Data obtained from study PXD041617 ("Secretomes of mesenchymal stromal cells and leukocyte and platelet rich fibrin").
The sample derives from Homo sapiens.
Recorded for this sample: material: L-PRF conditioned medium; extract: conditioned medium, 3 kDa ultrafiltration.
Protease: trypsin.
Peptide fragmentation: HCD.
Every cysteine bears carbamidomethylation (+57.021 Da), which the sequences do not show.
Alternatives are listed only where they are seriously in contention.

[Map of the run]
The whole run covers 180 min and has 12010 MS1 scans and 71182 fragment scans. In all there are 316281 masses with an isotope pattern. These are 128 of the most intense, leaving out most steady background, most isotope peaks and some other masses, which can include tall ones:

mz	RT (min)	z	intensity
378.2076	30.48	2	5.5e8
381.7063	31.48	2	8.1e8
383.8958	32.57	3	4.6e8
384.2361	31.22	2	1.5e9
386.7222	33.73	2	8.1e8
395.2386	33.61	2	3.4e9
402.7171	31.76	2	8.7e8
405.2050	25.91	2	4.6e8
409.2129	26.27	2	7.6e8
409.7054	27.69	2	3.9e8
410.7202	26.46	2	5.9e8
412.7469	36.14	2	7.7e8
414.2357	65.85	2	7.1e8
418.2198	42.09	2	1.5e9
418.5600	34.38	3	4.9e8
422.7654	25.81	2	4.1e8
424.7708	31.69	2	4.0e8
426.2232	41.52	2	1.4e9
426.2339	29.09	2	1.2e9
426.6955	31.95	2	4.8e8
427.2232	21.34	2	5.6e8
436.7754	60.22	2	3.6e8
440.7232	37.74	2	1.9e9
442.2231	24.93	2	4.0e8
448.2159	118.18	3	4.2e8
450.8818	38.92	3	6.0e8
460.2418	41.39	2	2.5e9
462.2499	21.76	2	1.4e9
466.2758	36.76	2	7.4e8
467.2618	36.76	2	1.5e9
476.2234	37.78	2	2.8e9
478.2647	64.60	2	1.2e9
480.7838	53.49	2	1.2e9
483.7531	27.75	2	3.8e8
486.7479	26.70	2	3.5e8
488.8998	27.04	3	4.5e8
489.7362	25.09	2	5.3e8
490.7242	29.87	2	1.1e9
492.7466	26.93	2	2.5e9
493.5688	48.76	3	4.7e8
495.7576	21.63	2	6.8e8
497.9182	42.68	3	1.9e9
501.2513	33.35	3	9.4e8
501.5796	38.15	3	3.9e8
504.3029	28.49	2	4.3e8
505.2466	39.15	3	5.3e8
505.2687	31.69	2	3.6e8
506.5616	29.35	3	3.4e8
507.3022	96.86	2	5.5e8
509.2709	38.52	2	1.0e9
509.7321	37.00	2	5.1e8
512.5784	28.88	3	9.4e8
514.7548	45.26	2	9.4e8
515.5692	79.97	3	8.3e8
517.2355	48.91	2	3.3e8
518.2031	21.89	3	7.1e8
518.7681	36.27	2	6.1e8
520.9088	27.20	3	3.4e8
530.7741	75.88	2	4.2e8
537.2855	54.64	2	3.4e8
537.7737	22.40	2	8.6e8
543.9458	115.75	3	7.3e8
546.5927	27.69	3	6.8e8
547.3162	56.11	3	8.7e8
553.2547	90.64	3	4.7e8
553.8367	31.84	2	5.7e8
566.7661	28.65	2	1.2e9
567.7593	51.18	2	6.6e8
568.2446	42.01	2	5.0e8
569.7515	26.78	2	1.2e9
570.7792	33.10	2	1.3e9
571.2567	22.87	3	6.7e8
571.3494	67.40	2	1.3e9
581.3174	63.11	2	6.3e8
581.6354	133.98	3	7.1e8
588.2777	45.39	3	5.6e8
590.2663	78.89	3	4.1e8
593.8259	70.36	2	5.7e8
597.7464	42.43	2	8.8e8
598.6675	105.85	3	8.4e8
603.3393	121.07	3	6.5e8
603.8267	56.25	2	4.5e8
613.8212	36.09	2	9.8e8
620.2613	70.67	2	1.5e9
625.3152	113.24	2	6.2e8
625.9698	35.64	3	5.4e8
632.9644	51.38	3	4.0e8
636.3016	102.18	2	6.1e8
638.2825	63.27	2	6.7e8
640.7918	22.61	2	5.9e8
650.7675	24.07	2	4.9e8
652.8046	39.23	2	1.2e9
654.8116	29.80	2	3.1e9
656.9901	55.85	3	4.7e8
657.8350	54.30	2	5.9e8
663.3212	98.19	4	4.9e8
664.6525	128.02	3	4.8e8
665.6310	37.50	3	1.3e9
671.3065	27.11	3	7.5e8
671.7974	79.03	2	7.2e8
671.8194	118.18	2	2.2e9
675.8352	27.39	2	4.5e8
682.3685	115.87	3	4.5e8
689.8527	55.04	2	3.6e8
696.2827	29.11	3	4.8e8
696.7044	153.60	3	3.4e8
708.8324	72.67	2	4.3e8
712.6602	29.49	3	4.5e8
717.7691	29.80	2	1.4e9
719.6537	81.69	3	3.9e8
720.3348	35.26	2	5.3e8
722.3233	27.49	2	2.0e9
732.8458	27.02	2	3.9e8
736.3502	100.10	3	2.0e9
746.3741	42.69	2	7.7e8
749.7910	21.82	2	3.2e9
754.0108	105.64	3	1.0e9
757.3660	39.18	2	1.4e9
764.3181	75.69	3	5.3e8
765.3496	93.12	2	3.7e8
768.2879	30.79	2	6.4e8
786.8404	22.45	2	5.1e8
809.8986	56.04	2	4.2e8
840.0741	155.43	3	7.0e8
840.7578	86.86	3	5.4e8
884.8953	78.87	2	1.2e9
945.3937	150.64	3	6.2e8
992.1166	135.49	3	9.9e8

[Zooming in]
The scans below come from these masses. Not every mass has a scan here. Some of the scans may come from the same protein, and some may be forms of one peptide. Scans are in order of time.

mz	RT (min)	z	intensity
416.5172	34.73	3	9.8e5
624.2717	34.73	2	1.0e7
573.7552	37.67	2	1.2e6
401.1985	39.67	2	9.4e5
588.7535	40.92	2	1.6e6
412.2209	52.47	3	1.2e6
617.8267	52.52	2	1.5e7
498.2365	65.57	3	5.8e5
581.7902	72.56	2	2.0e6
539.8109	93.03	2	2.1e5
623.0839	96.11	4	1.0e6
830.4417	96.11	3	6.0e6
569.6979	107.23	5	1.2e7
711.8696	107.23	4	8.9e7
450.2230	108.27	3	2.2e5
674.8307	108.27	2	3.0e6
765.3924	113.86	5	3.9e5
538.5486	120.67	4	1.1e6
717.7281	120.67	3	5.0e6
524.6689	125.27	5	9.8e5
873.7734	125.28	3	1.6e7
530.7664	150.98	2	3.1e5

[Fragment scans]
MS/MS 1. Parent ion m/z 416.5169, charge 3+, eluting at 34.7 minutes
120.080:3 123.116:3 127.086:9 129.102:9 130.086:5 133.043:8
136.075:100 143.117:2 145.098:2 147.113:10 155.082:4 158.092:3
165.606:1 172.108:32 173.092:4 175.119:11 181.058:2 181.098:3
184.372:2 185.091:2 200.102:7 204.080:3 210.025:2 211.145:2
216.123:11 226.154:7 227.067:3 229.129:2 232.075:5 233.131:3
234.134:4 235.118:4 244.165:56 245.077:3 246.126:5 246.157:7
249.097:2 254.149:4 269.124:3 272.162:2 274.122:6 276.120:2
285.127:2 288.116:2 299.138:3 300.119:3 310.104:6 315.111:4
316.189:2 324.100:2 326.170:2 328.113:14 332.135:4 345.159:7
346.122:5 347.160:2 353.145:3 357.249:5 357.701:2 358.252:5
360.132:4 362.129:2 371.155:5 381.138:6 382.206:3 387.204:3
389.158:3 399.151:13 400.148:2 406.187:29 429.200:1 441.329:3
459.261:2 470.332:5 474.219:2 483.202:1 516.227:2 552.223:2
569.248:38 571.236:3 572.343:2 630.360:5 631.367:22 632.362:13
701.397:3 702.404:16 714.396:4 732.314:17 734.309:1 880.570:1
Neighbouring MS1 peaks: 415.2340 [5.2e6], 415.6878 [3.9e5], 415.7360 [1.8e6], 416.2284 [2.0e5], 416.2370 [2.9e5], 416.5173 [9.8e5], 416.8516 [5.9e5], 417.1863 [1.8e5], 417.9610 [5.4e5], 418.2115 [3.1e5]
Peak annotations:
133.04,immonium C(cam)
136.08,immonium Y
158.09,y(1)-NH3+
175.12,y(1)+
227.07,b(2)-H2O+
229.13,y(2)-NH3+
245.08,b(2)+
246.16,y(2)+
254.15,internal TAV-H2O
272.16,internal TAV
285.13,y(4)++
288.12,internal DTA
328.11,b(3)-H2O+
346.12,b(3)+
389.16,y(3)-NH3+
399.15,b(4)-H2O+
406.19,y(3)+
516.23,b(5)+
552.22,y(4)-NH3+
569.25,y(4)+
732.31,y(5)+
Ranked matches:
1) EDTAVYYCAR | secure, 99%
From: Immunoglobulin gamma-1 heavy chain (P0DOX5) (or a close relative)

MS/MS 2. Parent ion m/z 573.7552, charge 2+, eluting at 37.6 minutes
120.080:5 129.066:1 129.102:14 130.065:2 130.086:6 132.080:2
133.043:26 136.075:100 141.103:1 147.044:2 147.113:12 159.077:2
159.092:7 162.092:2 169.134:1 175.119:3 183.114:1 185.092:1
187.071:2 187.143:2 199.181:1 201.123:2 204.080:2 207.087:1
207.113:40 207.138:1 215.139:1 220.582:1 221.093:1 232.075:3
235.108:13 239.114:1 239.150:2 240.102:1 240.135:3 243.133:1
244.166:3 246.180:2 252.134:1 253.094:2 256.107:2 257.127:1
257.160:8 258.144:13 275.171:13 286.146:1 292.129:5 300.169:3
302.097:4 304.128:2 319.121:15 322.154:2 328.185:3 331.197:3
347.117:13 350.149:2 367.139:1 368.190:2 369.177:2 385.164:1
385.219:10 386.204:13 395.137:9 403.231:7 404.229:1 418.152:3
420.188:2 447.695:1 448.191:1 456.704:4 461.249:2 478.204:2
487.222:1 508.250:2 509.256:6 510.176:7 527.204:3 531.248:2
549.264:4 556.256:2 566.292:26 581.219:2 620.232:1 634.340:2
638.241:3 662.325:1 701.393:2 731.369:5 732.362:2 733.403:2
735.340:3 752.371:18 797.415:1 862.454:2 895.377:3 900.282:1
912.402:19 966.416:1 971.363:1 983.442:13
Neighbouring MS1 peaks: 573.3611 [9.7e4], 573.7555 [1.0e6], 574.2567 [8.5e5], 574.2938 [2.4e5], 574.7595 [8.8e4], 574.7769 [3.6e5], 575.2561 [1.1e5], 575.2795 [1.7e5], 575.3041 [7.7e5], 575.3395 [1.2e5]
Peak annotations:
129.10,y(1)-H2O+
130.09,y(1)-NH3+
133.04,immonium C(cam)
136.08,immonium Y
147.11,y(1)+
159.09,immonium W
204.08,internal AC-CO
207.11,a(2)+
232.08,internal AC
235.11,b(2)+
257.16,y(2)-H2O+
258.14,y(2)-NH3+
275.17,y(2)+
292.13,internal YQ
319.12,internal CW-CO
322.15,internal WY-CO
347.12,internal CW
350.15,internal WY
367.14,a(3)+
385.22,y(3)-H2O+
386.20,y(3)-NH3+
395.14,b(3)+
403.23,y(3)+
418.15,internal ACW
420.19,internal YQQ
448.19,y(6)-NH3++
456.70,y(6)++
478.20,internal WYQ
510.18,internal CWY
549.26,y(4)-NH3+
566.29,y(4)+
581.22,b(4)+
638.24,internal CWYQ
735.34,y(5)-NH3+
752.37,y(5)+
895.38,y(6)-NH3+
912.40,y(6)+
966.42,y(7)-NH3+
983.44,y(7)+
Ranked matches:
1) YACWYQQK | secure, 99%
From: Immunoglobulin lambda variable 3-1 (IGLV3-1, P01715)

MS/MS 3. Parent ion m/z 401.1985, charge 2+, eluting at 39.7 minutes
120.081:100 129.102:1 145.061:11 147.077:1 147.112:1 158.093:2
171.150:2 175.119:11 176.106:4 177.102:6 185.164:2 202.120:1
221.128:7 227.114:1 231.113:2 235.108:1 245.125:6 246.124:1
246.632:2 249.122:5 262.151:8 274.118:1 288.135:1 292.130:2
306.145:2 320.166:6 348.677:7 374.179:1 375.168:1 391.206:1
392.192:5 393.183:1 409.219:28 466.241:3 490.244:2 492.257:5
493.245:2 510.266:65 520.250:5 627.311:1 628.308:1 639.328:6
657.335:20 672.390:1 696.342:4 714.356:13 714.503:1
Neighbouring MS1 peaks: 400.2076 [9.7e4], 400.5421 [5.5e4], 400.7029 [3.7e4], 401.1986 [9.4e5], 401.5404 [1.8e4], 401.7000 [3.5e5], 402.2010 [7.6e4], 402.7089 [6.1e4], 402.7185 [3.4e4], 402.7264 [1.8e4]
Peak annotations:
120.08,immonium F
145.06,b(2)+
158.09,y(1)-NH3+
175.12,y(1)+
221.13,internal FT-CO
231.11,internal FT-H2O
235.11,internal FS
245.13,y(2)-NH3+
246.63,y(4)-H2O++
249.12,internal FT
262.15,y(2)+
274.12,b(3)-H2O+
288.14,internal GFT-H2O
292.13,b(3)+
306.15,internal GFT
320.17,y(5)-H2O++
348.68,y(6)-H2O++
375.17,b(4)-H2O+
391.21,y(3)-H2O+
392.19,precursor-H2O++
409.22,y(3)+
492.26,y(4)-H2O+
493.25,y(4)-NH3+
510.27,y(4)+
639.33,y(5)-H2O+
657.34,y(5)+
696.34,y(6)-H2O+
714.36,y(6)+
Ranked matches:
1) SGFTFSR | secure, 99%
From: Immunoglobulin gamma-1 heavy chain (P0DOX5)

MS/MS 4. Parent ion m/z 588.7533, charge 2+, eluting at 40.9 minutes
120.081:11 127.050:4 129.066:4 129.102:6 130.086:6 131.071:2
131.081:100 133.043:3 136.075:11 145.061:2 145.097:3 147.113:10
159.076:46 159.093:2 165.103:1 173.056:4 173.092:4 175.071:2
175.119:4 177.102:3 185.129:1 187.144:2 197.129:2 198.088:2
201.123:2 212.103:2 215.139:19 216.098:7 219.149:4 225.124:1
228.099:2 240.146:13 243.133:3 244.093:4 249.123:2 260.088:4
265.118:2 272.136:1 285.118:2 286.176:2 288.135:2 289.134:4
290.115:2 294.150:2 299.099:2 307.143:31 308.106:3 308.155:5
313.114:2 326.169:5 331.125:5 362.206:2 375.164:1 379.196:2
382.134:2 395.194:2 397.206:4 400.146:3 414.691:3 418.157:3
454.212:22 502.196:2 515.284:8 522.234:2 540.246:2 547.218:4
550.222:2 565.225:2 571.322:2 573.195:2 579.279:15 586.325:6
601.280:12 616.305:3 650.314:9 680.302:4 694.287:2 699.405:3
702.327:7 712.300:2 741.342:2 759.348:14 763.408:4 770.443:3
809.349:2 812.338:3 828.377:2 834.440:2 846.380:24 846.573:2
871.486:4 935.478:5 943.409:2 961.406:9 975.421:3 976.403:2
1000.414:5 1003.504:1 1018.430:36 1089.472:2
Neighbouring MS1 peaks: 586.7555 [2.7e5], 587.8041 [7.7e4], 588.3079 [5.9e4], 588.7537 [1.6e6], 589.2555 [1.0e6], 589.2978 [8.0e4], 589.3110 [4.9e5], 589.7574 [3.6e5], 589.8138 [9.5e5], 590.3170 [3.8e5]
Peak annotations:
120.08,immonium F
127.05,internal SG-H2O
129.07,internal AG
129.10,y(1)-H2O+
130.09,y(1)-NH3+
131.08,a(2)+
133.04,immonium C(cam)
145.06,internal SG
147.11,y(1)+
159.08,b(2)+
173.06,internal GD
198.09,b(3)-H2O+
216.10,b(3)+
244.09,internal AGD
249.12,internal TF
260.09,internal GDS
289.13,y(2)-H2O+
290.12,y(2)-NH3+
307.14,y(2)+
308.11,internal FC
313.11,b(4)-H2O+
331.13,b(4)+
400.15,b(5)-H2O+
414.69,y(7)-H2O++
418.16,b(5)+
454.21,y(3)+
601.28,y(4)+
702.33,y(5)+
741.34,y(6)-H2O+
759.35,y(6)+
828.38,y(7)-H2O+
846.38,y(7)+
961.41,y(8)+
1000.41,y(9)-H2O+
1018.43,y(9)+
1089.47,y(10)+
Ranked matches:
1) SAGDSGTFFCK | secure, 99%
From: Megakaryocyte and platelet inhibitory receptor G6b (MPIG6B, O95866)

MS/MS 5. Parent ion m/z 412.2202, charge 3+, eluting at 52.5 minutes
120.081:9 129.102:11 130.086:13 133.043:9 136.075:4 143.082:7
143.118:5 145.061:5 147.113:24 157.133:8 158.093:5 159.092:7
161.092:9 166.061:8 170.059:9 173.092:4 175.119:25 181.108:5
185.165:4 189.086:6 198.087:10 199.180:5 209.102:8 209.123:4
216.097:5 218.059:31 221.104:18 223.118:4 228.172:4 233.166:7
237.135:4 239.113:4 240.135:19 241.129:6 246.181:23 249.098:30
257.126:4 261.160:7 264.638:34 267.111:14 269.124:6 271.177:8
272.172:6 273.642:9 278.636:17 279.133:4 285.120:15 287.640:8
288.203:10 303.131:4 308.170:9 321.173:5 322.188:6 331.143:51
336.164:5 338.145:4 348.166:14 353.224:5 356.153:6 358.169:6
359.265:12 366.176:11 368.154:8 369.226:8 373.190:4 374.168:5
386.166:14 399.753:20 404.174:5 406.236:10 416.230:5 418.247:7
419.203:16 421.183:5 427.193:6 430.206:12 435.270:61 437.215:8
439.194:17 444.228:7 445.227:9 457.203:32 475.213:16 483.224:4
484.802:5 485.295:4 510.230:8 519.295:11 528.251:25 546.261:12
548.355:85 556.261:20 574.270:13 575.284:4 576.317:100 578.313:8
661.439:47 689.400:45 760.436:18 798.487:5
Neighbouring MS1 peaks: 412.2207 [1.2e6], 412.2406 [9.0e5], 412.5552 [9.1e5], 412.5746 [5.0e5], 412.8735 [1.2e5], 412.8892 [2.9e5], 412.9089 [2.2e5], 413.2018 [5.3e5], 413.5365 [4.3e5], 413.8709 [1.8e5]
Peak annotations:
129.10,y(1)-H2O+
130.09,y(1)-NH3+
133.04,immonium C(cam)
147.11,y(1)+
161.09,a(2)+
189.09,b(2)+
198.09,internal GGT-H2O
216.10,internal GGT
228.17,y(2)-H2O+
246.18,y(2)+
285.12,b(4)-H2O+
303.13,b(4)+
331.14,internal LGC
359.27,y(3)+
373.19,internal CLV
386.17,b(5)-H2O+
404.17,b(5)+
444.23,internal LGCL
457.20,b(6)-H2O+
475.21,b(6)+
519.30,y(4)+
576.32,y(5)+
689.40,y(6)+
760.44,y(7)+
Ranked matches:
1) TSGGTAALGCLVK | secure, 99%
From: Immunoglobulin gamma-1 heavy chain (P0DOX5) (or a close relative)

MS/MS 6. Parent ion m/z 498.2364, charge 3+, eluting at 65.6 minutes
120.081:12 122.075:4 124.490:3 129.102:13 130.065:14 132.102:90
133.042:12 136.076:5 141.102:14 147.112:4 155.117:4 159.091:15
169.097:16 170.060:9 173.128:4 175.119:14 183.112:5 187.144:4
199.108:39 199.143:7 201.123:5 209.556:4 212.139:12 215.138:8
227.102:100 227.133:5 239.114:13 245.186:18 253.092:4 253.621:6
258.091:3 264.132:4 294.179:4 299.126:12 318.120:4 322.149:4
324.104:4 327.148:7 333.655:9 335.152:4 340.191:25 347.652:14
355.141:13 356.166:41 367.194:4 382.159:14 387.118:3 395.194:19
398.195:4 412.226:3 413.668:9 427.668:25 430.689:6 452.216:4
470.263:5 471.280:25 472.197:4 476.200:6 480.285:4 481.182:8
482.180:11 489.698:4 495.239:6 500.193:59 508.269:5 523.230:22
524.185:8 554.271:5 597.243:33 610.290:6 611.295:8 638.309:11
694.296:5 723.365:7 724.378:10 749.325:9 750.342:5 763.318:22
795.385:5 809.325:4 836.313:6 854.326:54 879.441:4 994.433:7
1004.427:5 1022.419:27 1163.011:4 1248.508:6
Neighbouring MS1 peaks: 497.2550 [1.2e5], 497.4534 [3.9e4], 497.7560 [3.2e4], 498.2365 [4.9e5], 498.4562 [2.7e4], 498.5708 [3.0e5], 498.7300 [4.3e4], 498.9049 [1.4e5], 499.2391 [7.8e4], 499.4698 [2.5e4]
Peak annotations:
132.10,y(1)+
133.04,immonium C(cam)
239.11,b(2)+
245.19,y(2)+
299.13,b(5)++
322.15,b(3)-H2O+
347.65,b(6)++
355.14,internal CPP
395.19,internal PAPE
427.67,b(7)++
471.28,y(4)+
472.20,a(4)+
476.20,b(8)++
482.18,b(4)-H2O+
500.19,b(4)+
523.23,internal PPCPA
597.24,b(5)+
694.30,b(6)+
836.31,b(7)-H2O+
854.33,b(7)+
1022.42,b(9)+
1248.51,b(11)+
Ranked matches:
1) THTCPPCPAPELL | secure, 99%
From: Immunoglobulin gamma-1 heavy chain (P0DOX5) (or a close relative)

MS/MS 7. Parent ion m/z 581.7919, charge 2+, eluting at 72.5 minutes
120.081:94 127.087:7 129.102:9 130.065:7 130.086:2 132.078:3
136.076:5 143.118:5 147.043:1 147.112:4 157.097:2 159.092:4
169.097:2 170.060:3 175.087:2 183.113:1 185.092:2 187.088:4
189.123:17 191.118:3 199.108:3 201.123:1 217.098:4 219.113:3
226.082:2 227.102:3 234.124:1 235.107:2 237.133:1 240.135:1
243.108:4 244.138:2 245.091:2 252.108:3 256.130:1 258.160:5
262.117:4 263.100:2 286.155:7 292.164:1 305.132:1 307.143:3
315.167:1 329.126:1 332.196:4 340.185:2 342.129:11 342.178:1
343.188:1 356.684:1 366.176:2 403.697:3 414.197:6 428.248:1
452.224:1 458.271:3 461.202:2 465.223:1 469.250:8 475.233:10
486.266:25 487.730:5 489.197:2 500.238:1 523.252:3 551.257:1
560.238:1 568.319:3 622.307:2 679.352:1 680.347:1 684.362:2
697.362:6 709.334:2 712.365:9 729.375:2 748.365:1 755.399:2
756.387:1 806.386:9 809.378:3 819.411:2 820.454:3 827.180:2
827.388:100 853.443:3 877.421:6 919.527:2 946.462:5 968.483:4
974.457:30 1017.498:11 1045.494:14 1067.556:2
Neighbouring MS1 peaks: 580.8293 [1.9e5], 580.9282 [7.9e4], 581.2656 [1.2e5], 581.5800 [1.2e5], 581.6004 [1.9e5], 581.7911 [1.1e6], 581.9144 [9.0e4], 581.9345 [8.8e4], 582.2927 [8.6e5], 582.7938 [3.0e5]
Peak annotations:
120.08,immonium F
129.10,y(1)-H2O+
130.09,y(1)-NH3+
147.11,y(1)+
159.09,immonium W
256.13,internal APS
258.16,a(2)+
286.16,b(2)+
307.14,y(2)+
329.13,internal PAC
403.70,y(7)++
475.23,y(4)+
523.25,y(9)-H2O++
622.31,y(5)+
709.33,y(6)+
806.39,y(7)+
877.42,y(8)+
1045.49,y(9)-H2O+
Ranked matches:
1) VWAPSFPACK | probable, 85%
From: Megakaryocyte and platelet inhibitory receptor G6b (MPIG6B, O95866)

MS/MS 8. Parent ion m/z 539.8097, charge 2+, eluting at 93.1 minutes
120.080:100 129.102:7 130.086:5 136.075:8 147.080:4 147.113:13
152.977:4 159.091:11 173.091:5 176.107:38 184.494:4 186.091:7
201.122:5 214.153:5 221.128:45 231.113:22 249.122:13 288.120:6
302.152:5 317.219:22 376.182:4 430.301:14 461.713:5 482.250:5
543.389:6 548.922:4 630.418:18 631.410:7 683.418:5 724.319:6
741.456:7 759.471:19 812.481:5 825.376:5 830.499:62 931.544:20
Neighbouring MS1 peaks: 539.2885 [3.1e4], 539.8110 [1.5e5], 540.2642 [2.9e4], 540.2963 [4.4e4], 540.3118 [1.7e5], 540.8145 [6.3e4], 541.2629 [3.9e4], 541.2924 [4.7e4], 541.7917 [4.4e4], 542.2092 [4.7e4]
Peak annotations:
120.08,immonium F
129.10,y(1)-H2O+
130.09,y(1)-NH3+
147.11,y(1)+
173.09,internal TA
201.12,internal SL
221.13,a(2)+
231.11,b(2)-H2O+
249.12,b(2)+
288.12,internal AES
302.15,b(3)-H2O+
317.22,y(3)+
430.30,y(4)+
543.39,y(5)+
630.42,y(6)+
741.46,y(7)-H2O+
759.47,y(7)+
812.48,y(8)-H2O+
830.50,y(8)+
931.54,y(9)+
Ranked matches:
1) FTAESLIGLK | secure, 99%
From: Coatomer subunit delta (ARCN1, P48444)

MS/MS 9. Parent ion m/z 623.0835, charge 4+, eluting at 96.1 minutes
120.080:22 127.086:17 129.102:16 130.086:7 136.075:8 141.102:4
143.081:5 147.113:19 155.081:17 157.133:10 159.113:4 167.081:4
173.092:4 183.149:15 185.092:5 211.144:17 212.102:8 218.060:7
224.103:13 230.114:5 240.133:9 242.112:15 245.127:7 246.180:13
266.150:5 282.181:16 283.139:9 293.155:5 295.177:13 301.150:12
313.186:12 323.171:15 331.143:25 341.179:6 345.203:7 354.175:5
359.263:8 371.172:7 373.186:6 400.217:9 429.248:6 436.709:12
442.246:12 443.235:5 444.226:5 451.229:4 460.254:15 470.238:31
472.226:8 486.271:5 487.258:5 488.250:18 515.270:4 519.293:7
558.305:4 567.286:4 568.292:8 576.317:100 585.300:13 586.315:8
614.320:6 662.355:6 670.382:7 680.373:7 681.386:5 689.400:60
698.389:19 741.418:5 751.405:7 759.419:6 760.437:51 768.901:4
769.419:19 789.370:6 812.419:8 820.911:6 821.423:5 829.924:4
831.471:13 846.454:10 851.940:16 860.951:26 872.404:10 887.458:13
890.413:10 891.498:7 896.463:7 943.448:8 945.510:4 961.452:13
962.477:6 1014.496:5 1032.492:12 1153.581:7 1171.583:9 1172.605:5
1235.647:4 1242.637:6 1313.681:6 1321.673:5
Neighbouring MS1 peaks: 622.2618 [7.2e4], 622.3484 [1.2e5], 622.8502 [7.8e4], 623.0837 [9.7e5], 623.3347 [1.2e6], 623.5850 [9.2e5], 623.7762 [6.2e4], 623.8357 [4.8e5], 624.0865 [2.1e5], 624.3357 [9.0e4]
Against scan 5, this peptide measures about 1254.67 Da heavier. Shared peaks include scan 5's y(1)+, y(2)+, y(3)+, y(4)+, y(5)+, y(6)+ and y(7)+.
Peak annotations:
120.08,immonium F
127.09,a(2)+
129.10,y(1)-H2O+
130.09,y(1)-NH3+
143.08,internal AA
147.11,y(1)+
155.08,b(2)+
167.08,internal PS-H2O
173.09,internal TA
183.15,internal PL-CO
185.09,internal PS
211.14,internal PL
212.10,internal GTA-H2O
218.06,internal GC
224.10,b(3)-H2O+
230.11,internal GTA
242.11,b(3)+
245.13,internal FP
246.18,y(2)+
282.18,internal PLA
301.15,internal GTAA
313.19,a(4)+
323.17,b(4)-H2O+
331.14,internal LGC
341.18,b(4)+
345.20,y(6)++
359.26,y(3)+
373.19,internal CLV
400.22,internal PSSK
429.25,internal FPLA
444.23,internal LGCL
460.25,a(5)+
470.24,b(5)-H2O+
486.27,y(10)-H2O++
488.25,b(5)+
515.27,y(11)-NH3++
519.29,y(4)+
567.29,b(6)-H2O+
576.32,y(5)+
585.30,b(6)+
680.37,b(7)-H2O+
689.40,y(6)+
698.39,b(7)+
751.41,b(8)-H2O+
760.44,y(7)+
768.90,y(16)++
769.42,b(8)+
812.42,y(17)++
820.91,b(18)-H2O++
829.92,b(18)++
831.47,y(8)+
851.94,y(18)-H2O++
860.95,y(18)++
887.46,y(19)-H2O++
896.46,y(19)++
1321.67,y(14)+
Ranked matches:
1) GPSVFPLAPSSKSTSGGTAALGCLVK | secure, 99%
From: Immunoglobulin gamma-1 heavy chain (P0DOX5) (or a close relative)

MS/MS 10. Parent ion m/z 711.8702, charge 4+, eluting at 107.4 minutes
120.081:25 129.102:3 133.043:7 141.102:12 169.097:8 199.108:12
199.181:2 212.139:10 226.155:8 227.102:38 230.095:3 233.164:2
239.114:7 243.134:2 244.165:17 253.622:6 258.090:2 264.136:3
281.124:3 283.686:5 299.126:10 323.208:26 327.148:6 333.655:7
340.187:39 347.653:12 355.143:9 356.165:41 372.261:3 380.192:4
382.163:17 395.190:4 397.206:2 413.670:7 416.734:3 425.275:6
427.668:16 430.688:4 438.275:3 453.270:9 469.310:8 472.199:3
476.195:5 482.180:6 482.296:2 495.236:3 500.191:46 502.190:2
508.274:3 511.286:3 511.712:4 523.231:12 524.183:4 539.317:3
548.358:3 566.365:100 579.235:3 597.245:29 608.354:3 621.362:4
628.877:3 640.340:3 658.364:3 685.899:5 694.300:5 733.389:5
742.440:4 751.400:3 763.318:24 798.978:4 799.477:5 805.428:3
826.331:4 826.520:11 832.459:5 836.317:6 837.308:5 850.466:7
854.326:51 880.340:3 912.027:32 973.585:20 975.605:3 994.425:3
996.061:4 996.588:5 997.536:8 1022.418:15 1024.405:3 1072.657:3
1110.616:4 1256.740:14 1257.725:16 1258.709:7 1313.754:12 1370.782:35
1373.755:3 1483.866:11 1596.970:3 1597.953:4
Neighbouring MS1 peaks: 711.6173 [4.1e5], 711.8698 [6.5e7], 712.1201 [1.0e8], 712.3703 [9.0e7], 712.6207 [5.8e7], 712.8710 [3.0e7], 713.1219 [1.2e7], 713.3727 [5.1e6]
Relative to scan 6, this peptide measures about 1351.76 Da heavier. Recurring here: that scan's b(5)+, b(5)++, b(6)+, b(6)++, b(7)+, b(7)++, b(8)++ and b(9)+. Moved by the same mass: that scan's y(1)+ to 1483.87 (y(14)+ here).
Peak annotations:
120.08,immonium F
129.10,y(1)-H2O+
133.04,immonium C(cam)
141.10,internal PA-CO
169.10,internal PA
199.11,internal PE-CO
226.16,y(2)-H2O+
227.10,internal PE
230.10,internal CP-CO
239.11,b(2)+
243.13,internal EL
244.17,y(2)+
258.09,internal CP
283.69,y(5)++
299.13,b(5)++
323.21,internal PPK
340.19,internal PEL
347.65,b(6)++
355.14,internal CPP
372.26,y(3)+
395.19,internal PAPE
427.67,b(7)++
453.27,internal PELL
469.31,y(4)+
472.20,a(4)+
476.20,b(8)++
482.18,b(4)-H2O+
500.19,b(4)+
508.27,internal PAPEL
511.71,b(9)++
523.23,internal PPCPA
566.37,y(5)+
579.24,b(5)-H2O+
597.25,b(5)+
608.35,y(17)+++
621.36,internal PAPELL
628.88,y(11)++
685.90,y(13)++
694.30,b(6)+
742.44,y(14)++
798.98,y(15)++
799.48,y(15)++ M+1
826.33,a(7)+
826.52,y(7)+
836.32,b(7)-H2O+
854.33,b(7)+
912.03,y(17)++
973.59,y(8)+
994.43,a(9)+
996.06,y(19)++
1022.42,b(9)+
1072.66,y(9)+
1256.74,y(11)+
1313.75,y(12)+
1370.78,y(13)+
1483.87,y(14)+
Ranked matches:
1) THTCPPCPAPELLGGPSVFLFPPKPK | secure, 98%
From: Immunoglobulin gamma-1 heavy chain (P0DOX5) (or a close relative)

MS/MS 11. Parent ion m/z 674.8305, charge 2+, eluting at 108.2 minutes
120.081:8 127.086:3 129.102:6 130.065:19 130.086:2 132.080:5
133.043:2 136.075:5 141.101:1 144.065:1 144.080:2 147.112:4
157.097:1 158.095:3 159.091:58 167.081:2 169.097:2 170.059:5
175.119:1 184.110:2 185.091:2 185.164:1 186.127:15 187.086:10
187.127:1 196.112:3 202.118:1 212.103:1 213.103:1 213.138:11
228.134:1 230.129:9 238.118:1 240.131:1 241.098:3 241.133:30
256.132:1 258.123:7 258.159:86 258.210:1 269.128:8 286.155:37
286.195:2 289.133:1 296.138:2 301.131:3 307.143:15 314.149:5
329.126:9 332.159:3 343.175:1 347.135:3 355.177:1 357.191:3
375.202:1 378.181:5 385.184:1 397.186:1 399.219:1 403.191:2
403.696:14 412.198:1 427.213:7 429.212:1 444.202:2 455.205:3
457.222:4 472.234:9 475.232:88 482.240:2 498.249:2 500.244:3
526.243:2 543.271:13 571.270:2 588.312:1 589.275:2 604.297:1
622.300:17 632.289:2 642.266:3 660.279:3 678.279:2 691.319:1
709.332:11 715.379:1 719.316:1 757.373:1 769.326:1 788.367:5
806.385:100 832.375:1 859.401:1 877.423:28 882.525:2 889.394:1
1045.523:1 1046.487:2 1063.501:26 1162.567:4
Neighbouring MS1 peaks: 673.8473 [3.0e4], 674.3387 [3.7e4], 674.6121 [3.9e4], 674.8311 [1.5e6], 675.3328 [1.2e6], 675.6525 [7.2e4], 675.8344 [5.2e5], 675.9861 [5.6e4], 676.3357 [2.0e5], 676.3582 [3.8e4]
Relative to scan 7, this peptide measures about 186.08 Da heavier. Shared peaks include that scan's y(1)+, y(2)+, y(4)+, y(5)+, y(6)+, y(7)+, y(7)++ and y(8)+. Shifted by that mass: scan 7's b(2)+ to 472.23 (b(3)+ here).
Peak annotations:
120.08,immonium F
129.10,y(1)-H2O+
130.09,y(1)-NH3+
133.04,immonium C(cam)
141.10,internal AP-CO
147.11,y(1)+
157.10,internal PS-CO
159.09,immonium W
167.08,internal PS-H2O
169.10,internal AP
185.09,internal PS
230.13,internal WA-CO
258.12,internal WA
258.16,a(2)+
286.16,b(2)+
289.13,y(2)-H2O+
307.14,y(2)+
314.15,internal PSF-H2O
329.13,internal PAC
332.16,internal PSF
355.18,internal WAP
357.19,internal VWA
378.18,y(3)+
403.70,y(7)++
429.21,internal PSFP
457.22,y(4)-H2O+
472.23,b(3)+
475.23,y(4)+
543.27,b(4)+
622.30,y(5)+
660.28,internal PSFPAC
691.32,y(6)-H2O+
709.33,y(6)+
806.39,y(7)+
877.42,y(8)+
1063.50,y(9)+
1162.57,y(10)+
Ranked matches:
1) WVWAPSFPACK | secure, 99%
From: Megakaryocyte and platelet inhibitory receptor G6b (MPIG6B, O95866)

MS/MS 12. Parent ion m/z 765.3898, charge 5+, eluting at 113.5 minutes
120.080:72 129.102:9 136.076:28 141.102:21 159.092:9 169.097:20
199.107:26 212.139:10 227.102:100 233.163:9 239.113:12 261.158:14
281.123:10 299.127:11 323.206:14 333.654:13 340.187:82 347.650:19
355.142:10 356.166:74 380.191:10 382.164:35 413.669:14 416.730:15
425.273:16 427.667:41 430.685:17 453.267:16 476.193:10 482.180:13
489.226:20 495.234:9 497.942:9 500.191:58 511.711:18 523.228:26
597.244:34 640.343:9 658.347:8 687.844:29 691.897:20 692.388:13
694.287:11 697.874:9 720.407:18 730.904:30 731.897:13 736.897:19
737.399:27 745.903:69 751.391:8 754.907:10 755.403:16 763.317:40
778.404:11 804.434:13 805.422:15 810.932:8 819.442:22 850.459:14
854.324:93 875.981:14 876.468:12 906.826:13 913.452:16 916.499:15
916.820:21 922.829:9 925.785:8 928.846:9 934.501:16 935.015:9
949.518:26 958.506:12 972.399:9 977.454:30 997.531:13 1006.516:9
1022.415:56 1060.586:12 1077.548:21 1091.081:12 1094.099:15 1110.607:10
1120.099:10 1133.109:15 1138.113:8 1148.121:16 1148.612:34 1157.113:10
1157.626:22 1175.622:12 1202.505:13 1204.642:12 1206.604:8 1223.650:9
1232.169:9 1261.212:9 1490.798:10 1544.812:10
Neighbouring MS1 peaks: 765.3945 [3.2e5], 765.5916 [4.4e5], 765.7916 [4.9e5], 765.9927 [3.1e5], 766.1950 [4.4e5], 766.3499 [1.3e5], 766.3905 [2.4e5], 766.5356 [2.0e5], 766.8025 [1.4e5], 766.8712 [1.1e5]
Peak annotations: nothing assigned
Ranked matches: unassigned

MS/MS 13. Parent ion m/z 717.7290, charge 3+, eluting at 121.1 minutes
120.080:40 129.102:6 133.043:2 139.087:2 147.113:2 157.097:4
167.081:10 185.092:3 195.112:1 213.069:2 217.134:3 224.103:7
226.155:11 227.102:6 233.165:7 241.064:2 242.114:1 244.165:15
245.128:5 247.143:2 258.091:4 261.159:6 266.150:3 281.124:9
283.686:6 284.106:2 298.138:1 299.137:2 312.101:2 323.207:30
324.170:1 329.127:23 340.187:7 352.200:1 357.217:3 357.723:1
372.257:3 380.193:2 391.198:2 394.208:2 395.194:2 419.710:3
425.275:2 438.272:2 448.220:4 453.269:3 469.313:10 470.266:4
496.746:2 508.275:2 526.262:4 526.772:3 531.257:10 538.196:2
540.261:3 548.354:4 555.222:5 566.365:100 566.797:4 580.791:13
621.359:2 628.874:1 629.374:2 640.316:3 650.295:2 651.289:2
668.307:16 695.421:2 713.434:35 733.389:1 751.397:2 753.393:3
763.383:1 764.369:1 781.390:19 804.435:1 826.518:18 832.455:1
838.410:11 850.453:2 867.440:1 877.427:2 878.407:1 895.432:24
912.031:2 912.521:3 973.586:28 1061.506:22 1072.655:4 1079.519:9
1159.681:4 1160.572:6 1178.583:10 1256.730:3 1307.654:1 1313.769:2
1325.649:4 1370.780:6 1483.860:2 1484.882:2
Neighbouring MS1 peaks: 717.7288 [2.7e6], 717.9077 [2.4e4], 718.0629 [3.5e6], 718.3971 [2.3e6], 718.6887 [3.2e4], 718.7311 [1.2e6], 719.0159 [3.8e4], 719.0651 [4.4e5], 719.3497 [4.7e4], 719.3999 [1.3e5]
Relative to scan 10, this peptide measures about 693.29 Da lighter. Recurring here: that scan's y(8)+, y(9)+, y(11)+, y(11)++, y(12)+, y(13)+, y(14)+ and y(17)++. Moved by the same mass: scan 10's b(9)+ to 329.13 (b(3)+ here).
Peak annotations:
120.08,immonium F
129.10,y(1)-H2O+
133.04,a(1)+
147.11,y(1)+
157.10,internal PS-CO
167.08,internal PS-H2O
185.09,internal PS
195.11,internal PP
217.13,internal FP-CO
224.10,internal GPS-H2O
226.16,y(2)-H2O+
227.10,internal PE
233.17,internal FL-CO
242.11,internal GPS
244.17,y(2)+
245.13,internal FP
247.14,internal VF
258.09,b(2)+
261.16,internal FL
266.15,internal PAP
283.69,y(5)++
298.14,internal APE
299.14,internal GGPS
323.21,internal PPK
329.13,b(3)+
340.19,internal PEL
357.22,y(6)++
372.26,y(3)+
395.19,internal PAPE
453.27,internal PELL
469.31,y(4)+
508.28,internal PAPEL
555.22,b(5)+
566.37,y(5)+
621.36,internal PAPELL
628.87,y(11)++
629.37,y(11)++ M+1
650.30,b(6)-H2O+
668.31,b(6)+
713.43,y(6)+
753.39,a(7)+
763.38,b(7)-H2O+
781.39,b(7)+
826.52,y(7)+
838.41,b(8)+
867.44,a(9)+
877.43,b(9)-H2O+
895.43,b(9)+
912.03,y(17)++
973.59,y(8)+
1061.51,b(11)-H2O+
1072.66,y(9)+
1079.52,b(11)+
1159.68,y(10)+
1160.57,b(12)-H2O+
1178.58,b(12)+
1256.73,y(11)+
1307.65,b(13)-H2O+
1313.77,y(12)+
1325.65,b(13)+
1370.78,y(13)+
1483.86,y(14)+
Ranked matches:
1) CPAPELLGGPSVFLFPPKPK | probable, 90%
2) PCAPELLGGPSVFLFPPKPK | outside chance, 5%
The peaks leave doubt about the order of one residue pair.
From: Immunoglobulin gamma-1 heavy chain (P0DOX5) (or a close relative)

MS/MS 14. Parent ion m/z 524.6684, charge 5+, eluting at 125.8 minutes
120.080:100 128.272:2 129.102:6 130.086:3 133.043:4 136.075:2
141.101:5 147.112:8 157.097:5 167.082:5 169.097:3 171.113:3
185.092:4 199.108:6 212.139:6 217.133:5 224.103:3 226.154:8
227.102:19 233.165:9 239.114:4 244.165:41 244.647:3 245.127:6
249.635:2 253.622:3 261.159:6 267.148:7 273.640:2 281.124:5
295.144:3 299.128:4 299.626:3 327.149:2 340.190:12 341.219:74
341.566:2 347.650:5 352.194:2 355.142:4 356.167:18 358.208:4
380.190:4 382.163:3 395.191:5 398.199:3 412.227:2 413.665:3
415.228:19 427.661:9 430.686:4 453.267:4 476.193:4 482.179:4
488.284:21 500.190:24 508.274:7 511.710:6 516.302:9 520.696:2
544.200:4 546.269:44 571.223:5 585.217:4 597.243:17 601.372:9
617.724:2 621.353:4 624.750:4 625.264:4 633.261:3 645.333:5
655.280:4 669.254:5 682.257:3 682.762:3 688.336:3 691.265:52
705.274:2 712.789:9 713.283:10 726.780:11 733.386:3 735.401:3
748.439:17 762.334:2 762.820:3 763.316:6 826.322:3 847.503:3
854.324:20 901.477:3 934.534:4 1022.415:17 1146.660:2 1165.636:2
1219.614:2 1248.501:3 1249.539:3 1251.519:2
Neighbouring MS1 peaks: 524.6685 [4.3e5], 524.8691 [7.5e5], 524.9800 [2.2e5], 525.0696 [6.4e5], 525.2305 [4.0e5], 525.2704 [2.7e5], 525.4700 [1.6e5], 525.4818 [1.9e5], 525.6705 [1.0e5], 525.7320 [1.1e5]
Compared with scan 10, this peptide measures about 225.15 Da lighter. Shared peaks include scan 10's b(5)++, b(6)++, b(7)+, b(7)++, b(8)++, b(9)+, b(9)++ and y(2)+. Shifted by that mass, divided by the ion's charge: that scan's y(3)+ to 147.11 (y(1)+ here), y(5)+ to 341.22 (y(3)+ here), y(5)++ to 171.11 (y(3)++ here), y(7)+ to 601.37 (y(5)+ here), y(8)+ to 748.44 (y(6)+ here).
Peak annotations:
120.08,immonium F
129.10,y(1)-H2O+
130.09,y(1)-NH3+
133.04,immonium C(cam)
141.10,internal PA-CO
147.11,y(1)+
157.10,internal PS-CO
167.08,internal PS-H2O
169.10,internal PA
171.11,y(3)++
185.09,internal PS
199.11,internal PE-CO
217.13,internal FP-CO
226.15,y(2)-H2O+
227.10,internal PE
233.17,internal FL-CO
239.11,b(2)+
244.17,y(2)+
244.65,y(4)++
245.13,internal FP
261.16,internal FL
299.13,b(5)++
341.22,y(3)+
347.65,b(6)++
355.14,internal CPP
395.19,internal PAPE
427.66,b(7)++
453.27,internal PELL
476.19,b(8)++
482.18,b(4)-H2O+
488.28,y(4)+
500.19,b(4)+
508.27,internal PAPEL
511.71,b(9)++
516.30,y(9)++
597.24,b(5)+
601.37,y(5)+
621.35,y(12)-NH3++
624.75,b(11)++
748.44,y(6)+
847.50,y(7)+
854.32,b(7)+
934.53,y(8)+
1022.42,b(9)+
1248.50,b(11)+
Ranked matches:
1) THTCPPCPAPELLGGPSVFLFPPK | secure, 99%
From: Immunoglobulin gamma-1 heavy chain (P0DOX5) (or a close relative)

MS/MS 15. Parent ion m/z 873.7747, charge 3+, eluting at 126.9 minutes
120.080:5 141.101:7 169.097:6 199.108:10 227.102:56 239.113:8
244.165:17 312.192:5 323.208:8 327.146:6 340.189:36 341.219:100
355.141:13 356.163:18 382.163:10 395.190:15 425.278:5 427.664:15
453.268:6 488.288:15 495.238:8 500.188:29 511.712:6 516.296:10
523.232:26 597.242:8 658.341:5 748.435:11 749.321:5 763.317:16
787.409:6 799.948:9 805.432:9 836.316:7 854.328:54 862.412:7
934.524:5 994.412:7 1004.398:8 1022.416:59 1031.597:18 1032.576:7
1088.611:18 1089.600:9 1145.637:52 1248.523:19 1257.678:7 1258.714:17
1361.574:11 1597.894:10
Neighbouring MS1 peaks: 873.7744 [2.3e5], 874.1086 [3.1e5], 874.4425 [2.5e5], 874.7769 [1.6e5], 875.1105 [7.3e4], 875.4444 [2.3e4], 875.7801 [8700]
Same neutral mass as scan 14, at another charge. Shared peaks include that scan's b(9)++, b(11)+, y(2)+, y(3)+, y(4)+, y(6)+, y(8)+ and y(9)++.
Peak annotations:
120.08,immonium F
141.10,internal PA-CO
169.10,internal PA
199.11,internal PE-CO
227.10,internal PE
239.11,b(2)+
244.17,y(2)+
323.21,y(3)-H2O+
340.19,internal PEL
341.22,y(3)+
355.14,internal CPP
395.19,internal PAPE
427.66,b(7)++
453.27,internal PELL
488.29,y(4)+
500.19,b(4)+
511.71,b(9)++
516.30,y(9)++
523.23,internal PPCPA
597.24,b(5)+
748.44,y(6)+
836.32,b(7)-H2O+
854.33,b(7)+
934.52,y(8)+
1004.40,b(9)-H2O+
1022.42,b(9)+
1031.60,y(9)+
1088.61,y(10)+
1145.64,y(11)+
1248.52,b(11)+
1258.71,y(12)+
1361.57,b(12)+
1597.89,y(15)+
Ranked matches:
1) THTCPPCPAPELLGGPSVFLFPPK | secure, 99%
From: Immunoglobulin gamma-1 heavy chain (P0DOX5) (or a close relative)

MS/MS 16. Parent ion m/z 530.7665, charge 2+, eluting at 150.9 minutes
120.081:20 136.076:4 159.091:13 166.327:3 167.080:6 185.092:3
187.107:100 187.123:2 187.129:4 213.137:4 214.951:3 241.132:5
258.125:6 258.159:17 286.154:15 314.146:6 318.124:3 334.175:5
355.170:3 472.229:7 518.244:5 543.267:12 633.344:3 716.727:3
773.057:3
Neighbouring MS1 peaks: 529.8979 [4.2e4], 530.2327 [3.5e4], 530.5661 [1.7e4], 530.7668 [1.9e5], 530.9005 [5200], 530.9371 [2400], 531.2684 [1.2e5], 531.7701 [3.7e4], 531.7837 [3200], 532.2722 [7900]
Relative to scan 11, this peptide measures about 288.13 Da lighter. The peaks in common include scan 11's b(2)+, b(3)+ and b(4)+. Moved by the same mass: that scan's y(4)+ to 187.11 (y(2)+ here), y(5)+ to 334.18 (y(3)+ here).
Peak annotations:
120.08,immonium F
159.09,immonium W
167.08,internal PS-H2O
185.09,internal PS
187.11,y(2)+
258.13,internal WA
258.16,a(2)+
286.15,b(2)+
334.18,y(3)+
472.23,b(3)+
543.27,b(4)+
Ranked matches:
1) WVWAPSFPA | secure, 98%
From: Megakaryocyte and platelet inhibitory receptor G6b (MPIG6B, O95866)

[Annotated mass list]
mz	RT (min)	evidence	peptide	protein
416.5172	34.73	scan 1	EDTAVYYCAR	Immunoglobulin gamma-1 heavy chain (P0DOX5) (or a close relative)
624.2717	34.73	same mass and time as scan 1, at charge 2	EDTAVYYCAR	Immunoglobulin gamma-1 heavy chain (P0DOX5) (or a close relative)
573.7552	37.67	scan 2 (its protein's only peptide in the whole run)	YACWYQQK	IGLV3-1 (rests on one peptide)
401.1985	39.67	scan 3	SGFTFSR	Immunoglobulin gamma-1 heavy chain (P0DOX5)
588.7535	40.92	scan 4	SAGDSGTFFCK	MPIG6B
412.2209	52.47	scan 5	TSGGTAALGCLVK	Immunoglobulin gamma-1 heavy chain (P0DOX5) (or a close relative)
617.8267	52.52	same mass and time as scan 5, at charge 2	TSGGTAALGCLVK	Immunoglobulin gamma-1 heavy chain (P0DOX5) (or a close relative)
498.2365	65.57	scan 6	THTCPPCPAPELL	Immunoglobulin gamma-1 heavy chain (P0DOX5) (or a close relative)
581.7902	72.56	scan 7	VWAPSFPACK	MPIG6B
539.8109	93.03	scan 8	FTAESLIGLK	ARCN1
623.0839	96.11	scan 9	GPSVFPLAPSSKSTSGGTAALGCLVK	Immunoglobulin gamma-1 heavy chain (P0DOX5) (or a close relative)
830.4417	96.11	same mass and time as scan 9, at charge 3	GPSVFPLAPSSKSTSGGTAALGCLVK	Immunoglobulin gamma-1 heavy chain (P0DOX5) (or a close relative)
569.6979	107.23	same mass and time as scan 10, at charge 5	THTCPPCPAPELLGGPSVFLFPPKPK	Immunoglobulin gamma-1 heavy chain (P0DOX5) (or a close relative)
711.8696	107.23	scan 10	THTCPPCPAPELLGGPSVFLFPPKPK	Immunoglobulin gamma-1 heavy chain (P0DOX5) (or a close relative)
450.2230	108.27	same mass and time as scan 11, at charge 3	WVWAPSFPACK	MPIG6B
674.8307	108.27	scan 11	WVWAPSFPACK	MPIG6B
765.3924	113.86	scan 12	no label	-
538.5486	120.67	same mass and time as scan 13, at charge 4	CPAPELLGGPSVFLFPPKPK	Immunoglobulin gamma-1 heavy chain (P0DOX5) (or a close relative)
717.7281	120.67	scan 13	CPAPELLGGPSVFLFPPKPK	Immunoglobulin gamma-1 heavy chain (P0DOX5) (or a close relative)
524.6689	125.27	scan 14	THTCPPCPAPELLGGPSVFLFPPK	Immunoglobulin gamma-1 heavy chain (P0DOX5) (or a close relative)
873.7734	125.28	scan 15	THTCPPCPAPELLGGPSVFLFPPK	Immunoglobulin gamma-1 heavy chain (P0DOX5) (or a close relative)
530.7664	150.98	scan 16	WVWAPSFPA	MPIG6B

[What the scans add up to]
- Scans 1, 3, 5, 6, 9, 10, 13, 14 and 15: 8 peptides of Immunoglobulin gamma-1 heavy chain (P0DOX5). These scans cover residues 25-31, 89-98, 124-149 and 225-250 of its 449 residues. 7 of the peptides could also come from a close relative.
- Scans 4, 7, 11 and 16: 4 peptides of Megakaryocyte and platelet inhibitory receptor G6b (MPIG6B, O95866). These scans cover residues 44-54 and 99-109 of its 241 residues.